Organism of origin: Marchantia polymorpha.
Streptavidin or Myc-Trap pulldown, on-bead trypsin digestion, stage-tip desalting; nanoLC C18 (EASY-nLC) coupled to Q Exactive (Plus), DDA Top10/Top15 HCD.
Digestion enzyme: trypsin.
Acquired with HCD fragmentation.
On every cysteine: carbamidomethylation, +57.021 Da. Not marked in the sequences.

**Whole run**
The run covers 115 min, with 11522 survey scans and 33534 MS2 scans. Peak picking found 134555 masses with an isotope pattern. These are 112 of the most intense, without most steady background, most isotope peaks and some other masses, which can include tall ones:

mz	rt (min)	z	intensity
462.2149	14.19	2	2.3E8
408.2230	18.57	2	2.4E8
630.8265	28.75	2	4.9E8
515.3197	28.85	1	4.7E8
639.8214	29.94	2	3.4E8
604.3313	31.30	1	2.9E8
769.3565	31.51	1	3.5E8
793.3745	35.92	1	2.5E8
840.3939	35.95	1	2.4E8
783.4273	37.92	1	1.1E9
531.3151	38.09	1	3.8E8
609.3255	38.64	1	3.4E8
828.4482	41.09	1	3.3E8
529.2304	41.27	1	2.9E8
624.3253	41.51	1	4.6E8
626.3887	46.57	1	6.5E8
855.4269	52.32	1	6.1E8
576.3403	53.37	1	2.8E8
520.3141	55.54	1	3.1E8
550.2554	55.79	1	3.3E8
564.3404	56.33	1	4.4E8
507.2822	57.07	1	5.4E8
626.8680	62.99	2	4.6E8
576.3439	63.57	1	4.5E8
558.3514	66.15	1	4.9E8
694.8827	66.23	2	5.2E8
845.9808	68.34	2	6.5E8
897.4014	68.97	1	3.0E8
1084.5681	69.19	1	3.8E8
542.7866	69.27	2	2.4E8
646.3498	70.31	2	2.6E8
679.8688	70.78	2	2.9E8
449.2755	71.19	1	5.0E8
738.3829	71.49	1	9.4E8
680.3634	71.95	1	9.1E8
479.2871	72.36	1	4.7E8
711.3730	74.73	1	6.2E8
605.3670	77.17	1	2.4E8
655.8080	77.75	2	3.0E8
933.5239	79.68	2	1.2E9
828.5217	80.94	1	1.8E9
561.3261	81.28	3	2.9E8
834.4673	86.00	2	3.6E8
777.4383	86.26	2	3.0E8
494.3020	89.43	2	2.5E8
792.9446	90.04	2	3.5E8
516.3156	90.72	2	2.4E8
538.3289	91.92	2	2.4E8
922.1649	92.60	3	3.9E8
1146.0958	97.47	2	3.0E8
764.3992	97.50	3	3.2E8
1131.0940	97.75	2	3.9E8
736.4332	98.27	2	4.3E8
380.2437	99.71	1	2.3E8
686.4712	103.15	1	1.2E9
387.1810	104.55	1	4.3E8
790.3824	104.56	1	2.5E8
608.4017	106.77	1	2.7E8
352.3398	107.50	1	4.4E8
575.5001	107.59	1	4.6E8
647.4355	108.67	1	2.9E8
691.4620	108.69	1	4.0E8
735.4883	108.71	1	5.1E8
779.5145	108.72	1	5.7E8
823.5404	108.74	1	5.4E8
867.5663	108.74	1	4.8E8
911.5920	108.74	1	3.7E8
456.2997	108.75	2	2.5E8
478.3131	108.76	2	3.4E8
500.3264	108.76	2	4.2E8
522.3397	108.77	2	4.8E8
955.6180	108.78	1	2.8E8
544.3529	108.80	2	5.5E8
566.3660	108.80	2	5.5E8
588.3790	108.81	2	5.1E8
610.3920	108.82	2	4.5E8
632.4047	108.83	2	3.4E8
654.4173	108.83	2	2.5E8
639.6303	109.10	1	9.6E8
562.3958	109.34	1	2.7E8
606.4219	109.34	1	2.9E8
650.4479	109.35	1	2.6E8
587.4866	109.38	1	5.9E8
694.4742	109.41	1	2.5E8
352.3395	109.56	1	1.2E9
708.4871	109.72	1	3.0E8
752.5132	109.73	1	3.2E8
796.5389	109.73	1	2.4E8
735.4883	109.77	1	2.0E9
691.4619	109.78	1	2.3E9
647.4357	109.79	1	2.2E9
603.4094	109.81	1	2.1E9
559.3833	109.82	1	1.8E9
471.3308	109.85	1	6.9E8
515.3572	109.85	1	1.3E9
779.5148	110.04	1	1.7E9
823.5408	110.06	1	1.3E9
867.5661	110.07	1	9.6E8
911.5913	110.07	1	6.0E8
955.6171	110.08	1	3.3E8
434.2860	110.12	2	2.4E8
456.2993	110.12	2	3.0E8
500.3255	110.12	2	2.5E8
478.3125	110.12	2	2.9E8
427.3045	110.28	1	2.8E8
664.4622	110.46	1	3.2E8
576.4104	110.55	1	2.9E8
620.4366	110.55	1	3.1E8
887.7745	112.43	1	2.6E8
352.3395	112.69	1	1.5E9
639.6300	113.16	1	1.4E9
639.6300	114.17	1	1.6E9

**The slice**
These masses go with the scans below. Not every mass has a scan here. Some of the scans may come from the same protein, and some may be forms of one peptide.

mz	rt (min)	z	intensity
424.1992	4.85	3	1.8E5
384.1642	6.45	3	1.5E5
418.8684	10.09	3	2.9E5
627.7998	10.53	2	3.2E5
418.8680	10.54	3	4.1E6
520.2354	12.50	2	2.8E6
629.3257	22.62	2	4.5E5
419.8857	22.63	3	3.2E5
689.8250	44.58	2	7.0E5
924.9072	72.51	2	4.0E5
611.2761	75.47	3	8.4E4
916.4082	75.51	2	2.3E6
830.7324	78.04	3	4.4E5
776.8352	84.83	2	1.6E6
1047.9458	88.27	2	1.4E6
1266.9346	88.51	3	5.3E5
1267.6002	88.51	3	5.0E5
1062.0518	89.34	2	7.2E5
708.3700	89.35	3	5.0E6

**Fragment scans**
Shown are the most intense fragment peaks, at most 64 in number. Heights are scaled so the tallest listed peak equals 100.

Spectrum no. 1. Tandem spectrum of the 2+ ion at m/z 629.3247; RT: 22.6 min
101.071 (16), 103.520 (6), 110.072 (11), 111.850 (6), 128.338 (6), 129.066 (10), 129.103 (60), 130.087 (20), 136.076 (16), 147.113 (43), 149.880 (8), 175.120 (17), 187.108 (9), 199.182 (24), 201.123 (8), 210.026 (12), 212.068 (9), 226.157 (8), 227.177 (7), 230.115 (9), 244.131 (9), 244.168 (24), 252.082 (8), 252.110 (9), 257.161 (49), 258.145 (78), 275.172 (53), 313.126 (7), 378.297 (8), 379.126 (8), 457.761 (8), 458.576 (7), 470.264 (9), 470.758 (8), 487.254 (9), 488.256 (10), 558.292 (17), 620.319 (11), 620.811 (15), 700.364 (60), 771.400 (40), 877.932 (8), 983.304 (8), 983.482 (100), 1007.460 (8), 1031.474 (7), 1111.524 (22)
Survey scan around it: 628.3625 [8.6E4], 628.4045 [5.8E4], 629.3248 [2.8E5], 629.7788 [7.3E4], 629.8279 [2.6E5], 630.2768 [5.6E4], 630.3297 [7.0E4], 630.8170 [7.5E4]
What each peak is:
y1 147.113
y2 275.172
y4 487.254
y5 558.292
y9 1031.474
b2 227.177
b6 700.364
b7 771.400
b9 983.482
b10 1111.524
y1-H2O 129.103
y1-NH3 130.087
y2-H2O 257.161
y2-NH3 258.145
a2 199.182
precursor-H2O(2+) 620.319
precursor-NH3(2+) 620.811
int(LS) 201.123
Imm-Q 101.071
Candidates:
1. LLSRDDAPDQK	99%
Source protein: Myb-like domain-containing protein (AXG93_3205s1110, A0A176WQ85)

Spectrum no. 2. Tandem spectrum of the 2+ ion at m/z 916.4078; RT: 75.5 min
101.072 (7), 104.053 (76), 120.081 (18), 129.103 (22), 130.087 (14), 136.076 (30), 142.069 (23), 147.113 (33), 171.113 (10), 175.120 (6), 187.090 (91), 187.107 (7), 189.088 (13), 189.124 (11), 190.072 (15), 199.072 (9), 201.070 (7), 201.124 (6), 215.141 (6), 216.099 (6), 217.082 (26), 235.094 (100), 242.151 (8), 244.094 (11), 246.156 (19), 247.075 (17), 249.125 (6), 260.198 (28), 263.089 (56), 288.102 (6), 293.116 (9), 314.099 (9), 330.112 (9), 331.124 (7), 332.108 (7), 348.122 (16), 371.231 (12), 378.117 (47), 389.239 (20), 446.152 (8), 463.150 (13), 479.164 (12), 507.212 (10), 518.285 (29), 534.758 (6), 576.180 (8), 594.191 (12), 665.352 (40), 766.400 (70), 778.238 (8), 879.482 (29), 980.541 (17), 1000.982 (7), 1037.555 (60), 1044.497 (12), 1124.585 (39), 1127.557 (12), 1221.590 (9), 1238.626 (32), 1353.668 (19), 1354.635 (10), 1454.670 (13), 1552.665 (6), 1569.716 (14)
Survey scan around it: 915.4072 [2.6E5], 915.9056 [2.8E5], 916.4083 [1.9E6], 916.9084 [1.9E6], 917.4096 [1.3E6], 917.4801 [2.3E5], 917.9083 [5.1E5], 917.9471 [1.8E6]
What each peak is:
y1 147.113
y2 260.198
y3 389.239
y4 518.285
y5 665.352
y6 766.400
y7 879.482
y8 980.541
y9 1037.555
y10 1124.585
y11 1238.626
y12 1353.668
b2 263.089
b3 378.117
b4 479.164
b5 594.191
y1-H2O 129.103
y1-NH3 130.087
y3-H2O 371.231
b5-H2O 576.180
b7-NH3 778.238
a2 235.094
int(DT-CO) 189.088
int(DT-H2O) 199.072
int(TI) 215.141
int(DT) 217.082
int(MD) 247.075
int(TF) 249.125
int(DTD-H2O) 314.099
int(MDT-H2O) 330.112
int(TDN) 331.124
int(DTD) 332.108
int(MDT) 348.122
int(DTDN) 446.152
int(MDTD) 463.150
int(TFEE) 507.212
Imm-M 104.053
Imm-F 120.081
Candidates:
1. MMDTDNSGTITFEELK	99%
Source protein: non-specific serine/threonine protein kinase (AXG93_3960s1100, A0A176VIS6)

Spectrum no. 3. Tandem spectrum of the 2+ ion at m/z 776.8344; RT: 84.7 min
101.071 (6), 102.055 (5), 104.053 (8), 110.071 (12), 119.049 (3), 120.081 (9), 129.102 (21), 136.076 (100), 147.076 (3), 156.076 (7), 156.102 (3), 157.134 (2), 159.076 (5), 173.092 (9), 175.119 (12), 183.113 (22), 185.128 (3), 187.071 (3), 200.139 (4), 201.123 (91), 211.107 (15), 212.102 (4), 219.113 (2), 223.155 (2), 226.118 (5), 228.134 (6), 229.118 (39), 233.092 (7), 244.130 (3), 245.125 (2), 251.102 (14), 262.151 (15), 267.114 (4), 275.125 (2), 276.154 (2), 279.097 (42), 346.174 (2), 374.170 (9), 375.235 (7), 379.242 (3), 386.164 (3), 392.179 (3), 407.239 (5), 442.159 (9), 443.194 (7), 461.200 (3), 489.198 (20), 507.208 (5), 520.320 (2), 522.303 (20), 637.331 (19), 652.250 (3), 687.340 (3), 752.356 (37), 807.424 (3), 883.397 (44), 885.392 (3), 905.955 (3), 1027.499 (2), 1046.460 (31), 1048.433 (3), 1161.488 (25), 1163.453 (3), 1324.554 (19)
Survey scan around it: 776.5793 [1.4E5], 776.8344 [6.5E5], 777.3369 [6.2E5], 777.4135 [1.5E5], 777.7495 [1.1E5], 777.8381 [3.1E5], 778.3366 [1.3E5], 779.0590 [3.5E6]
What each peak is:
y1 175.119
y2 262.151
y3 375.235
y4 522.303
y5 637.331
y6 752.356
y7 883.397
y8 1046.460
y9 1161.488
y10 1324.554
b2 229.118
b3 392.179
b4 507.208
y2-NH3 245.125
b2-H2O 211.107
b3-H2O 374.170
b4-H2O 489.198
a1 102.055
a2 201.123
int(YD-CO) 251.102
int(YD) 279.097
int(YDY) 442.159
Imm-M 104.053
Imm-F 120.081
Imm-Y 136.076
Candidates:
1. EVYDYMDDFLSR	99%
Source protein: Myb-like domain-containing protein (AXG93_3205s1110, A0A176WQ85)

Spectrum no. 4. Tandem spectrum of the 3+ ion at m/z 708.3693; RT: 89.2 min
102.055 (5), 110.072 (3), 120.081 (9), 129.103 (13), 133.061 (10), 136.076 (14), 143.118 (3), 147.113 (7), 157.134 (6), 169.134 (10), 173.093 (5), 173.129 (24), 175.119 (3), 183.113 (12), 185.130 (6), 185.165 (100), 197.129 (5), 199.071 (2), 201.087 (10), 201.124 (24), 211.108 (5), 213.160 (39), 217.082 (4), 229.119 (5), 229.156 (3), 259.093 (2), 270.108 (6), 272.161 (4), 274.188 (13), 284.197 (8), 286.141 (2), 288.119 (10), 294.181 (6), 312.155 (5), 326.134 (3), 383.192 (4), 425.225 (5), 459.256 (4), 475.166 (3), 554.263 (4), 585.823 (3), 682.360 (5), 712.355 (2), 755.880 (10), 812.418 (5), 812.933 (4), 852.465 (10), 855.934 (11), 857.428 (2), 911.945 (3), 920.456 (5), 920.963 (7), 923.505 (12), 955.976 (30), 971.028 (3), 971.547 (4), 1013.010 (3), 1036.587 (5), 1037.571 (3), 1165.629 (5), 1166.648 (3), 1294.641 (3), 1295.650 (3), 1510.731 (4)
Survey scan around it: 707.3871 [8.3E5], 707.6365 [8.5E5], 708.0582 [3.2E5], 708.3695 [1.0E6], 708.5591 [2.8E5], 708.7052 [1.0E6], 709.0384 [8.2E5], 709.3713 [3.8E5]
What each peak is:
y1 147.113
y2 294.181
y3 425.225
y4 554.263
y5 682.360
y7 852.465
y8 923.505
y9 1036.587
y10 1165.629
y12(2+) 712.355
y13(2+) 755.880
y14(2+) 812.418
y15(2+) 855.934
y16(2+) 920.456
y17(2+) 955.976
b2 213.160
b3 284.197
y1-H2O 129.103
y16-NH3(2+) 911.945
a2 185.165
int(IA-CO) 157.134
int(AE-CO) 173.093
int(SL-CO) 173.129
int(SL-H2O) 183.113
int(IA) 185.130
int(ES-H2O) 199.071
int(AE) 201.087
int(SL) 201.124
int(ES) 217.082
int(EE) 259.093
int(AES-H2O) 270.108
int(AES) 288.119
int(SEEE) 475.166
Imm-E 102.055
Imm-F 120.081
y16(2+)+i 920.963
Candidates:
1. VIAESLSEEEIAGLKEMFK	99%
Source protein: non-specific serine/threonine protein kinase (AXG93_3960s1100, A0A176VIS6)

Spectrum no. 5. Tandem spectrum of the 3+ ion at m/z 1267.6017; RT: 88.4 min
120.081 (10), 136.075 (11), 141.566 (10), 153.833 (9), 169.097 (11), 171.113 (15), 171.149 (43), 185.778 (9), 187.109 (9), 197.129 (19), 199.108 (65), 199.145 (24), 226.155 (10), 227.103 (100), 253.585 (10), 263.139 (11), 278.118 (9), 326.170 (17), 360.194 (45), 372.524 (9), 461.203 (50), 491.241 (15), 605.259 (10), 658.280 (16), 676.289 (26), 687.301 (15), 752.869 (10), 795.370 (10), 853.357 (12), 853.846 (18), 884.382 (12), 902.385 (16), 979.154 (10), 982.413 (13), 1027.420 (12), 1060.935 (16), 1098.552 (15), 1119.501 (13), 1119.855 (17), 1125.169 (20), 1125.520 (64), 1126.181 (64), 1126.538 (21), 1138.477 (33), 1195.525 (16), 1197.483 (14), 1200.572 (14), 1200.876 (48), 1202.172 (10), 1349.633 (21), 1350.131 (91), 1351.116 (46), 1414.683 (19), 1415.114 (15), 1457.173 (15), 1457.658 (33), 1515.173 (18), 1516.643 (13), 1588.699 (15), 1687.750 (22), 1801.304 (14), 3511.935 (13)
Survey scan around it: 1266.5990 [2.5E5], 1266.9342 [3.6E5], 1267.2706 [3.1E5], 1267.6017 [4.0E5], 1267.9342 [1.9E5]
What each peak is:
y4 360.194
y5 491.241
y10 982.413
y12 1197.483
y16(2+) 853.846
y20(2+) 1060.935
y23(2+) 1195.525
y26(2+) 1350.131
y29(2+) 1457.658
y30(2+) 1515.173
y31(2+) 1588.699
y33(2+) 1687.750
y35(3+) 1200.876
b2 199.145
a2 171.149
int(VPE) 326.170
int(PTFD) 461.203
int(PTFDSG) 605.259
int(PEPTFD) 687.301
Imm-F 120.081
Candidates:
1. VVPEPTFDSGAPVLIGVADLDN[+0.9840]QEHSQGSSMEMGGAR selected as M+2	65%
2. VVPEPTFDSGAPVLIGVADLDNQ[+0.9840]EHSQGSSMEMGGAR selected as M+2	20%
Source protein: Myb-like domain-containing protein (AXG93_3205s1110, A0A176WQ85)

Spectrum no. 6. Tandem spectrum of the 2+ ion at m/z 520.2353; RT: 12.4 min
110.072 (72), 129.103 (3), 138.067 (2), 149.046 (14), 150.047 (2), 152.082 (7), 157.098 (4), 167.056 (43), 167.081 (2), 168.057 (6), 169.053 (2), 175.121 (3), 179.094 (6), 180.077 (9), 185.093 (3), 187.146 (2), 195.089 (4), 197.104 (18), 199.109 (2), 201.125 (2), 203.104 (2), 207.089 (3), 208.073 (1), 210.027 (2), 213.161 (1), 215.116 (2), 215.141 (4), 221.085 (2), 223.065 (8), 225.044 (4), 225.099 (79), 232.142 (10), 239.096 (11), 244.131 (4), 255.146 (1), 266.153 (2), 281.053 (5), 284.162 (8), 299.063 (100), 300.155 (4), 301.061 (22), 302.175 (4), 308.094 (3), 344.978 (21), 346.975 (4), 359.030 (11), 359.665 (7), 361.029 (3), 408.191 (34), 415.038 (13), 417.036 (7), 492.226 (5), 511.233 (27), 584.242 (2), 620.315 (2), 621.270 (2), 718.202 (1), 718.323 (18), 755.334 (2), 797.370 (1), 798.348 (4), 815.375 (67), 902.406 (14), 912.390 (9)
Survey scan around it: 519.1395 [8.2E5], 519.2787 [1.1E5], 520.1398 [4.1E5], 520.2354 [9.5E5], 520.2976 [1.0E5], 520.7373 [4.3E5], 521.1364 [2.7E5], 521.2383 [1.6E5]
What each peak is:
y1 175.121
y2 232.142
y4 492.226
y5 621.270
y6 718.323
y6(2+) 359.665
y7 815.375
y7(2+) 408.191
y8 902.406
b2 225.099
y2-NH3 215.116
y7-H2O 797.370
y7-NH3 798.348
b2-H2O 207.089
a2 197.104
precursor-H2O(2+) 511.233
int(SP-CO) 157.098
int(SP-H2O) 167.081
int(SP) 185.093
int(PPEME) 584.242
Imm-H 110.072
Candidates:
1. HSPPEMEGR	99%
Source protein: Kinesin motor domain-containing protein (AXG93_4413s1040, A0A176W369)

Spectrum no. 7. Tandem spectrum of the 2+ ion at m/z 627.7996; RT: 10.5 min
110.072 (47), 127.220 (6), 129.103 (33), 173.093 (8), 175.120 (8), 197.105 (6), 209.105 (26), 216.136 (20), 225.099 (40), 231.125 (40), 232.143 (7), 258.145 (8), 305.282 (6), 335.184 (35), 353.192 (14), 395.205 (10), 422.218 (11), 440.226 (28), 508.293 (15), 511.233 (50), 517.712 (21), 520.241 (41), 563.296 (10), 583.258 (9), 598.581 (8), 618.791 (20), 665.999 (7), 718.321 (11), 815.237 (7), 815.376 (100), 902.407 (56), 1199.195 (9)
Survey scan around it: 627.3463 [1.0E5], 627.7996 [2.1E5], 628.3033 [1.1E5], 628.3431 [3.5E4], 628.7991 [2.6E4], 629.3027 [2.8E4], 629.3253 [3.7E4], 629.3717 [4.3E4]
Against scan 6, this peptide measures about 215.13 Da heavier. Shared peaks include scan 6's y1, y2, y6, y7 and y8. Moved by the same mass: that scan's b2 to 440.226 (b4 here).
What each peak is:
y1 175.120
y2 232.143
y6 718.321
y7 815.376
y8 902.407
y9(2+) 520.241
b2 216.136
b3 353.192
b4 440.226
y9-H2O(2+) 511.233
b3-H2O 335.184
b4-H2O 422.218
precursor-H2O(2+) 618.791
int(HS-CO) 197.105
int(HS) 225.099
Imm-H 110.072
Candidates:
1. SKHSPPEMEGR	99%
Source protein: Kinesin motor domain-containing protein (AXG93_4413s1040, A0A176W369)

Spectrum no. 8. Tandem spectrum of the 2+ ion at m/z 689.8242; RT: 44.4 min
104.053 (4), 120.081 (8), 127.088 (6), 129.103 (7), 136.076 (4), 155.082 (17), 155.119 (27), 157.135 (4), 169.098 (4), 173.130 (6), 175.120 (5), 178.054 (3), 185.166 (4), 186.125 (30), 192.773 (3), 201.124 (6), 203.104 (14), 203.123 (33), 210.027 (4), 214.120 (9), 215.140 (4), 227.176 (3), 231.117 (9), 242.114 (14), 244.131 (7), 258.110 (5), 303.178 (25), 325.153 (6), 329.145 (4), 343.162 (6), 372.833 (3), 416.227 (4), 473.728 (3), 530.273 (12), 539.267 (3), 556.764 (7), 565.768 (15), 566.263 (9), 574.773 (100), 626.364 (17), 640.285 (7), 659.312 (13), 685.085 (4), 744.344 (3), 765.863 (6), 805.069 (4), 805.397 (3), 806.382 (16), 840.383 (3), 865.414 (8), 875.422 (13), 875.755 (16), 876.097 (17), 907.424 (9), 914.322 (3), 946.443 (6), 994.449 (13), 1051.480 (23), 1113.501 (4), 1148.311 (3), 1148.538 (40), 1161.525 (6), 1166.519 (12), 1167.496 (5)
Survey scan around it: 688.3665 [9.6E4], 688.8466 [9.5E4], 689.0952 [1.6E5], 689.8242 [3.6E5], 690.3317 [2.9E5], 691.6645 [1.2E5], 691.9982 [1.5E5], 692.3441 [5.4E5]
What each peak is:
y2 203.104
y4 416.227
y5 530.273
y6 659.312
y7 806.382
y8 907.424
y9 994.449
y10 1051.480
y11 1148.538
y11(2+) 574.773
y12(2+) 640.285
b2 231.117
y11-H2O(2+) 565.768
y11-NH3(2+) 566.263
a2 203.123
int(PG-CO) 127.088
int(PG) 155.082
int(PGS) 242.114
int(PGST) 343.162
Imm-M 104.053
Imm-F 120.081
Candidates:
1. VMPGSTFENGRPS	99%
Source protein: Myb-like domain-containing protein (AXG93_3205s1110, A0A176WQ85)

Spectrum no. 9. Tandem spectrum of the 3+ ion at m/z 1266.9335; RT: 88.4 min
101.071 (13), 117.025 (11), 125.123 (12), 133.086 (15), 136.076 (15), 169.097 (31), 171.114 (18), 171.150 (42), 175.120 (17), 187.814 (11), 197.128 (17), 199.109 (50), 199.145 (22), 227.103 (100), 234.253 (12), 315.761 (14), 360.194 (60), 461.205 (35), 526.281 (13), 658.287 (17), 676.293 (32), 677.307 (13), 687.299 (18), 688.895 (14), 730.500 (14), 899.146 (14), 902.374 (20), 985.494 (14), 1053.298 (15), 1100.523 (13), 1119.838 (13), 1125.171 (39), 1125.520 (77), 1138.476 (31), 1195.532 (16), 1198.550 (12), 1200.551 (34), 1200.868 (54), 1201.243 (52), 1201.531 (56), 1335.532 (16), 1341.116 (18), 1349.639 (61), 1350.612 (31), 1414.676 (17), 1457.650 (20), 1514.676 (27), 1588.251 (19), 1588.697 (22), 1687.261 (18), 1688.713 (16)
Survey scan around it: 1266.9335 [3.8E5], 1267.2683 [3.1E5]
What each peak is:
y1 175.120
y4 360.194
y22(2+) 1138.476
y26(2+) 1349.639
y30(2+) 1514.676
y31(2+) 1588.251
y33(2+) 1687.261
y35(3+) 1200.551
b2 199.145
b11 1100.523
y26-NH3(2+) 1341.116
a2 171.150
int(PTFD) 461.205
int(PEPTFD) 687.299
Imm-Q 101.071
Candidates:
1. VVPEPTFDSGAPVLIGVADLDNQEHSQGSSMEMGGAR selected as M+1	60%
Source protein: Myb-like domain-containing protein (AXG93_3205s1110, A0A176WQ85), if the peptide is right

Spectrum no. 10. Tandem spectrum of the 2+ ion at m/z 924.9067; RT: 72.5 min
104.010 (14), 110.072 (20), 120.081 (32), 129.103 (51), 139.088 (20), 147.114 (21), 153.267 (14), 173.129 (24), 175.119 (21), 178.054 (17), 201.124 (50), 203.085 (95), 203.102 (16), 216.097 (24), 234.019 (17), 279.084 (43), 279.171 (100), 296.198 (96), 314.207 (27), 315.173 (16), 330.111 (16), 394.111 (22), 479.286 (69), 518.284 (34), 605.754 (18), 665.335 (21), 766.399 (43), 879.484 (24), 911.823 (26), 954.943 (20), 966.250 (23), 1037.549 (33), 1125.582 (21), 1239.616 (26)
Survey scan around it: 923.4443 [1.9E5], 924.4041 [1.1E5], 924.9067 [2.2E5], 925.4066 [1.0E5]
What each peak is:
y1 147.114
y4 518.284
y6 766.399
y7 879.484
y9 1037.549
b2 279.084
b3 394.111
y1-H2O 129.103
b3-CH4SO 330.111
Imm-F 120.081
Candidates:
1. M[+15.9949]MDTDNSGTITFEELK selected as M+1	50%
2. MM[+15.9949]DTDNSGTITFEELK selected as M+1	35%
Same sequence; the site is what is uncertain.
Source protein: non-specific serine/threonine protein kinase (AXG93_3960s1100, A0A176VIS6)

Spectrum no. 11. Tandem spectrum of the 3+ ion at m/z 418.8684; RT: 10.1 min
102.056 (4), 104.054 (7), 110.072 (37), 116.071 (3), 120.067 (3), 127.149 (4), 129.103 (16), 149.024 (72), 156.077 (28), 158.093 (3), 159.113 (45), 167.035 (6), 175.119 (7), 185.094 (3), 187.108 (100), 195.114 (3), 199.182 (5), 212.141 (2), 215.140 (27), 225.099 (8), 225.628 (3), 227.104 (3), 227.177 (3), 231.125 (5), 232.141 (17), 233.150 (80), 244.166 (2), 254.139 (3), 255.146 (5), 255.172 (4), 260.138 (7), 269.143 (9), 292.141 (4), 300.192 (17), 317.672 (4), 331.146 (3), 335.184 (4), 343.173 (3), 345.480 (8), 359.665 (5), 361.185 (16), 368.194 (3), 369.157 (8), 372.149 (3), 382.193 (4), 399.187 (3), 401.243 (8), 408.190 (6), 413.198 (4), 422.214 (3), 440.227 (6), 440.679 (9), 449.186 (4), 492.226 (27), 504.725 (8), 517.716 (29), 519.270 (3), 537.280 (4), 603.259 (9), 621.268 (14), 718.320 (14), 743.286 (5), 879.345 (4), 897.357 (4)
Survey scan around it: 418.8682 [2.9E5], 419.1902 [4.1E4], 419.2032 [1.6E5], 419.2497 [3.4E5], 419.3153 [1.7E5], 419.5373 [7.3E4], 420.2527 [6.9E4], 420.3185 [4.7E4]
The same neutral mass as scan 7, in a different charge state and at about the same time. Recurring here: scan 7's b4, y1, y2 and y6.
What each peak is:
y1 175.119
y2 232.141
y3 361.185
y4 492.226
y5 621.268
y6 718.320
y6(2+) 359.665
y7(2+) 408.190
b4 440.227
b5 537.280
b5(2+) 269.143
b6(2+) 317.672
b7(2+) 382.193
y1-NH3 158.093
y3-H2O 343.173
y5-H2O 603.259
y7-H2O(2+) 399.187
b3-H2O 335.184
b4-H2O 422.214
b5-H2O 519.270
b5-H2O(2+) 260.138
precursor-NH3(3+) 413.198
Imm-E 102.056
Imm-M 104.054
Imm-H 110.072
Candidates:
1. SKHSPPEMEGR	99%
Source protein: Kinesin motor domain-containing protein (AXG93_4413s1040, A0A176W369)

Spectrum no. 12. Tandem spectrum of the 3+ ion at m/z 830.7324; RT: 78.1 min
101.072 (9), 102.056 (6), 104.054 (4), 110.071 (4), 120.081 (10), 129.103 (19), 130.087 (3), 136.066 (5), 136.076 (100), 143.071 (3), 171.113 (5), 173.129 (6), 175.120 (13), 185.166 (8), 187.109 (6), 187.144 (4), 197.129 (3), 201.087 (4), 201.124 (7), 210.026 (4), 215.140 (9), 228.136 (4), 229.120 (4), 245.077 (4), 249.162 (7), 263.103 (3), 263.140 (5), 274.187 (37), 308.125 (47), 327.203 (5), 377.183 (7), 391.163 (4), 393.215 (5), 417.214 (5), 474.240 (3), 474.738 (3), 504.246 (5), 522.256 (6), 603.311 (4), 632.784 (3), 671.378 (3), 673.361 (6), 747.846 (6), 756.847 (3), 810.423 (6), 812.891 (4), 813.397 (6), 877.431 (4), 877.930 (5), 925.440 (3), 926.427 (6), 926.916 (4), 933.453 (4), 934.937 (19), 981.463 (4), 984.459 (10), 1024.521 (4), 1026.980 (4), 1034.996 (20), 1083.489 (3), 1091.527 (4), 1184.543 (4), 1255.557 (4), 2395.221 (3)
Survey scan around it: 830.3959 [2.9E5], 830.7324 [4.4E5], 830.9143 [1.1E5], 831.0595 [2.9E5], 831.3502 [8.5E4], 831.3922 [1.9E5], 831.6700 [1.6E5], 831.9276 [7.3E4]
What each peak is:
y1 175.120
y2 274.187
y6 673.361
y7 810.423
y8 925.440
y9 1024.521
y10 1184.543
y14(2+) 812.891
y15(2+) 877.431
y16(2+) 934.937
y17(2+) 984.459
y18(2+) 1034.996
y19(2+) 1091.527
b3 308.125
b5 522.256
y13-NH3(2+) 747.846
y16-NH3(2+) 926.427
b5-H2O 504.246
b6-H2O 603.311
int(LG) 171.113
int(TV-CO) 173.129
int(IT-CO) 187.144
int(IT-H2O) 197.129
int(TV) 201.124
int(IT) 215.140
int(NL) 228.136
int(DE) 245.077
Imm-Q 101.072
Imm-E 102.056
Imm-H 110.071
Imm-Y 136.076
y14(2+)+i 813.397
y15(2+)+i 877.930
Candidates:
1. SGYITVDELQQACVDHNLGDVR selected as M+1	99%
Source protein: non-specific serine/threonine protein kinase (AXG93_3960s1100, A0A176VIS6)

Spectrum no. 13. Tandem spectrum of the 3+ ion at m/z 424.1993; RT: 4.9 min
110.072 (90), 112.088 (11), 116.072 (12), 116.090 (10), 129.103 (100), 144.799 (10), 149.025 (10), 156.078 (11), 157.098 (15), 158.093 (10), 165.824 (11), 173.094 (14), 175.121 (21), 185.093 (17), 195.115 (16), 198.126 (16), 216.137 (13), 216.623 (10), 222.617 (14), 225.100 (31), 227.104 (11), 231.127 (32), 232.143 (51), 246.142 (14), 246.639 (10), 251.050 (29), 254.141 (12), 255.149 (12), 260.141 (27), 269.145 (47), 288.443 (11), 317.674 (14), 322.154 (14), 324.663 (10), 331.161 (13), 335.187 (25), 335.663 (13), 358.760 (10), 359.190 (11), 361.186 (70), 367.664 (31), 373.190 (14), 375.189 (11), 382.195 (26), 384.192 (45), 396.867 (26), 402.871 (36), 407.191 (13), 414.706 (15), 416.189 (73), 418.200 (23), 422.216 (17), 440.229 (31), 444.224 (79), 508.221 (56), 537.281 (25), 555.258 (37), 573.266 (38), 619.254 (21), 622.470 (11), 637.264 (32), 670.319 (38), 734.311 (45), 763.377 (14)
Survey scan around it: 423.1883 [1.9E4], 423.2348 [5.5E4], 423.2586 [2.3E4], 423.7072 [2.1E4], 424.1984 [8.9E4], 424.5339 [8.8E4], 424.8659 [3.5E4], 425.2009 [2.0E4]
Compared with scan 7, the neutral mass is about 15.99 Da heavier. Shared peaks include scan 7's b2, b4, y1 and y2. Moved by the same mass: that scan's y6 to 734.311.
What each peak is:
y1 175.121
y2 232.143
y3 361.186
y4 508.221
y5 637.264
y6 734.311
y6(2+) 367.664
y7(2+) 416.189
b2 216.137
b4 440.229
b5 537.281
b5(2+) 269.145
b6(2+) 317.674
b7 763.377
b7(2+) 382.195
y1-NH3 158.093
y4-CH4SO 444.224
y5-CH4SO 573.266
y5-H2O 619.254
y6-CH4SO 670.319
y6-CH4SO(2+) 335.663
y7-CH4SO(2+) 384.192
y7-H2O(2+) 407.191
b2-H2O 198.126
b3-H2O 335.187
b4-H2O 422.216
b5-H2O(2+) 260.141
b7-H2O(2+) 373.190
precursor-CH4SO(3+) 402.871
precursor-H2O(3+) 418.200
int(SP-CO) 157.098
int(SP) 185.093
int(PP) 195.115
int(HS) 225.100
int(PE) 227.104
int(HSP) 322.154
Imm-H 110.072
Imm-R-NH3 112.088
Candidates:
1. SKHSPPEM[+15.9949]EGR	98%
Source protein: Kinesin motor domain-containing protein (AXG93_4413s1040, A0A176W369)

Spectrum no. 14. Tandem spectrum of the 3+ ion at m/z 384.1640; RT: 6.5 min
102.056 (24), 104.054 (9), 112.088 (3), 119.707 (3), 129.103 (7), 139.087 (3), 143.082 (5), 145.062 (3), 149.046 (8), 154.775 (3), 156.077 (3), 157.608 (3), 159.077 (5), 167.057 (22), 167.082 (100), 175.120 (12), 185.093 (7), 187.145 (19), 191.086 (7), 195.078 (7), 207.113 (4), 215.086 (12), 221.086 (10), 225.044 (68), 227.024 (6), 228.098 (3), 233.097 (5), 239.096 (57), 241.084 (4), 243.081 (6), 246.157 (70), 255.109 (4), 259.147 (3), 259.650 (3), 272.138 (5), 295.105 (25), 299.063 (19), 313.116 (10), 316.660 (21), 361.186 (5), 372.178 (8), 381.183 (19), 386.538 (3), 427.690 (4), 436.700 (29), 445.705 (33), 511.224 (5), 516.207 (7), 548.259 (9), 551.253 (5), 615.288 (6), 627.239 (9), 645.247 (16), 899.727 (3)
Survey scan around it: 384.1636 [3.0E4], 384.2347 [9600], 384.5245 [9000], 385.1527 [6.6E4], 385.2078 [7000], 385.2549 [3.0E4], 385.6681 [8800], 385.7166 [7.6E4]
What each peak is:
y1 175.120
y2 246.157
y3 361.186
y4(2+) 259.147
y5(2+) 316.660
y6(2+) 381.183
y7(2+) 445.705
y8(2+) 511.224
y5-NH3 615.288
y6-H2O(2+) 372.178
y7-H2O(2+) 436.700
b2-H2O 243.081
a1 102.056
a2 233.097
int(EDRD) 516.207
Imm-M 104.054
Imm-R-NH3 112.088
Candidates:
1. EMEEDRDAR	99%
Source protein: Myb-like domain-containing protein (AXG93_3205s1110, A0A176WQ85)

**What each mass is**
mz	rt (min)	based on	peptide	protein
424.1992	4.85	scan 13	SKHSPPEM[+15.9949]EGR	Kinesin motor domain-containing protein (A0A176W369)
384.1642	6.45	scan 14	EMEEDRDAR	Myb-like domain-containing protein (A0A176WQ85)
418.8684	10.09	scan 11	SKHSPPEMEGR	Kinesin motor domain-containing protein (A0A176W369)
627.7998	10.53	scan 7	SKHSPPEMEGR	Kinesin motor domain-containing protein (A0A176W369)
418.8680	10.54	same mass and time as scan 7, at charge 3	SKHSPPEMEGR	Kinesin motor domain-containing protein (A0A176W369)
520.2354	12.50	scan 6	HSPPEMEGR	Kinesin motor domain-containing protein (A0A176W369)
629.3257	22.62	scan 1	LLSRDDAPDQK	Myb-like domain-containing protein (A0A176WQ85)
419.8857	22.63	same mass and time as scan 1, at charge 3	LLSRDDAPDQK	Myb-like domain-containing protein (A0A176WQ85)
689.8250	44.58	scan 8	VMPGSTFENGRPS	Myb-like domain-containing protein (A0A176WQ85)
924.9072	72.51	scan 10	M[+15.9949]MDTDNSGTITFEELK selected as M+1 (site uncertain)	non-specific serine/threonine protein kinase (A0A176VIS6)
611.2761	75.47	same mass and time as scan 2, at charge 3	MMDTDNSGTITFEELK	non-specific serine/threonine protein kinase (A0A176VIS6)
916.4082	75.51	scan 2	MMDTDNSGTITFEELK	non-specific serine/threonine protein kinase (A0A176VIS6)
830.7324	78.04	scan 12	SGYITVDELQQACVDHNLGDVR selected as M+1	non-specific serine/threonine protein kinase (A0A176VIS6)
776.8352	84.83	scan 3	EVYDYMDDFLSR	Myb-like domain-containing protein (A0A176WQ85)
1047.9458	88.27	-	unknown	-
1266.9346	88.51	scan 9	VVPEPTFDSGAPVLIGVADLDNQEHSQGSSMEMGGAR selected as M+1 (uncertain)	Myb-like domain-containing protein (A0A176WQ85), if the peptide is right
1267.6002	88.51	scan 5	VVPEPTFDSGAPVLIGVADLDN[+0.9840]QEHSQGSSMEMGGAR selected as M+2 (uncertain)	Myb-like domain-containing protein (A0A176WQ85)
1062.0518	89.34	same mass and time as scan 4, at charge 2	VIAESLSEEEIAGLKEMFK	non-specific serine/threonine protein kinase (A0A176VIS6)
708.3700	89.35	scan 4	VIAESLSEEEIAGLKEMFK	non-specific serine/threonine protein kinase (A0A176VIS6)

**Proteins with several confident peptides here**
- Scans 1, 3, 5, 8 and 14: 5 peptides of Myb-like domain-containing protein (AXG93_3205s1110, A0A176WQ85). These scans cover residues 71-79, 171-207, 322-333, 337-349 and 399-409 of its 462 residues. Scan 9 may belong here too.
- Scans 2, 4, 10 and 12: 3 peptides of non-specific serine/threonine protein kinase (AXG93_3960s1100, A0A176VIS6). These scans cover residues 458-492 and 555-576 of its 654 residues.
- Scans 6, 7, 11 and 13: 2 peptides of Kinesin motor domain-containing protein (AXG93_4413s1040, A0A176W369). These scans cover residues 981-991 of its 1016 residues.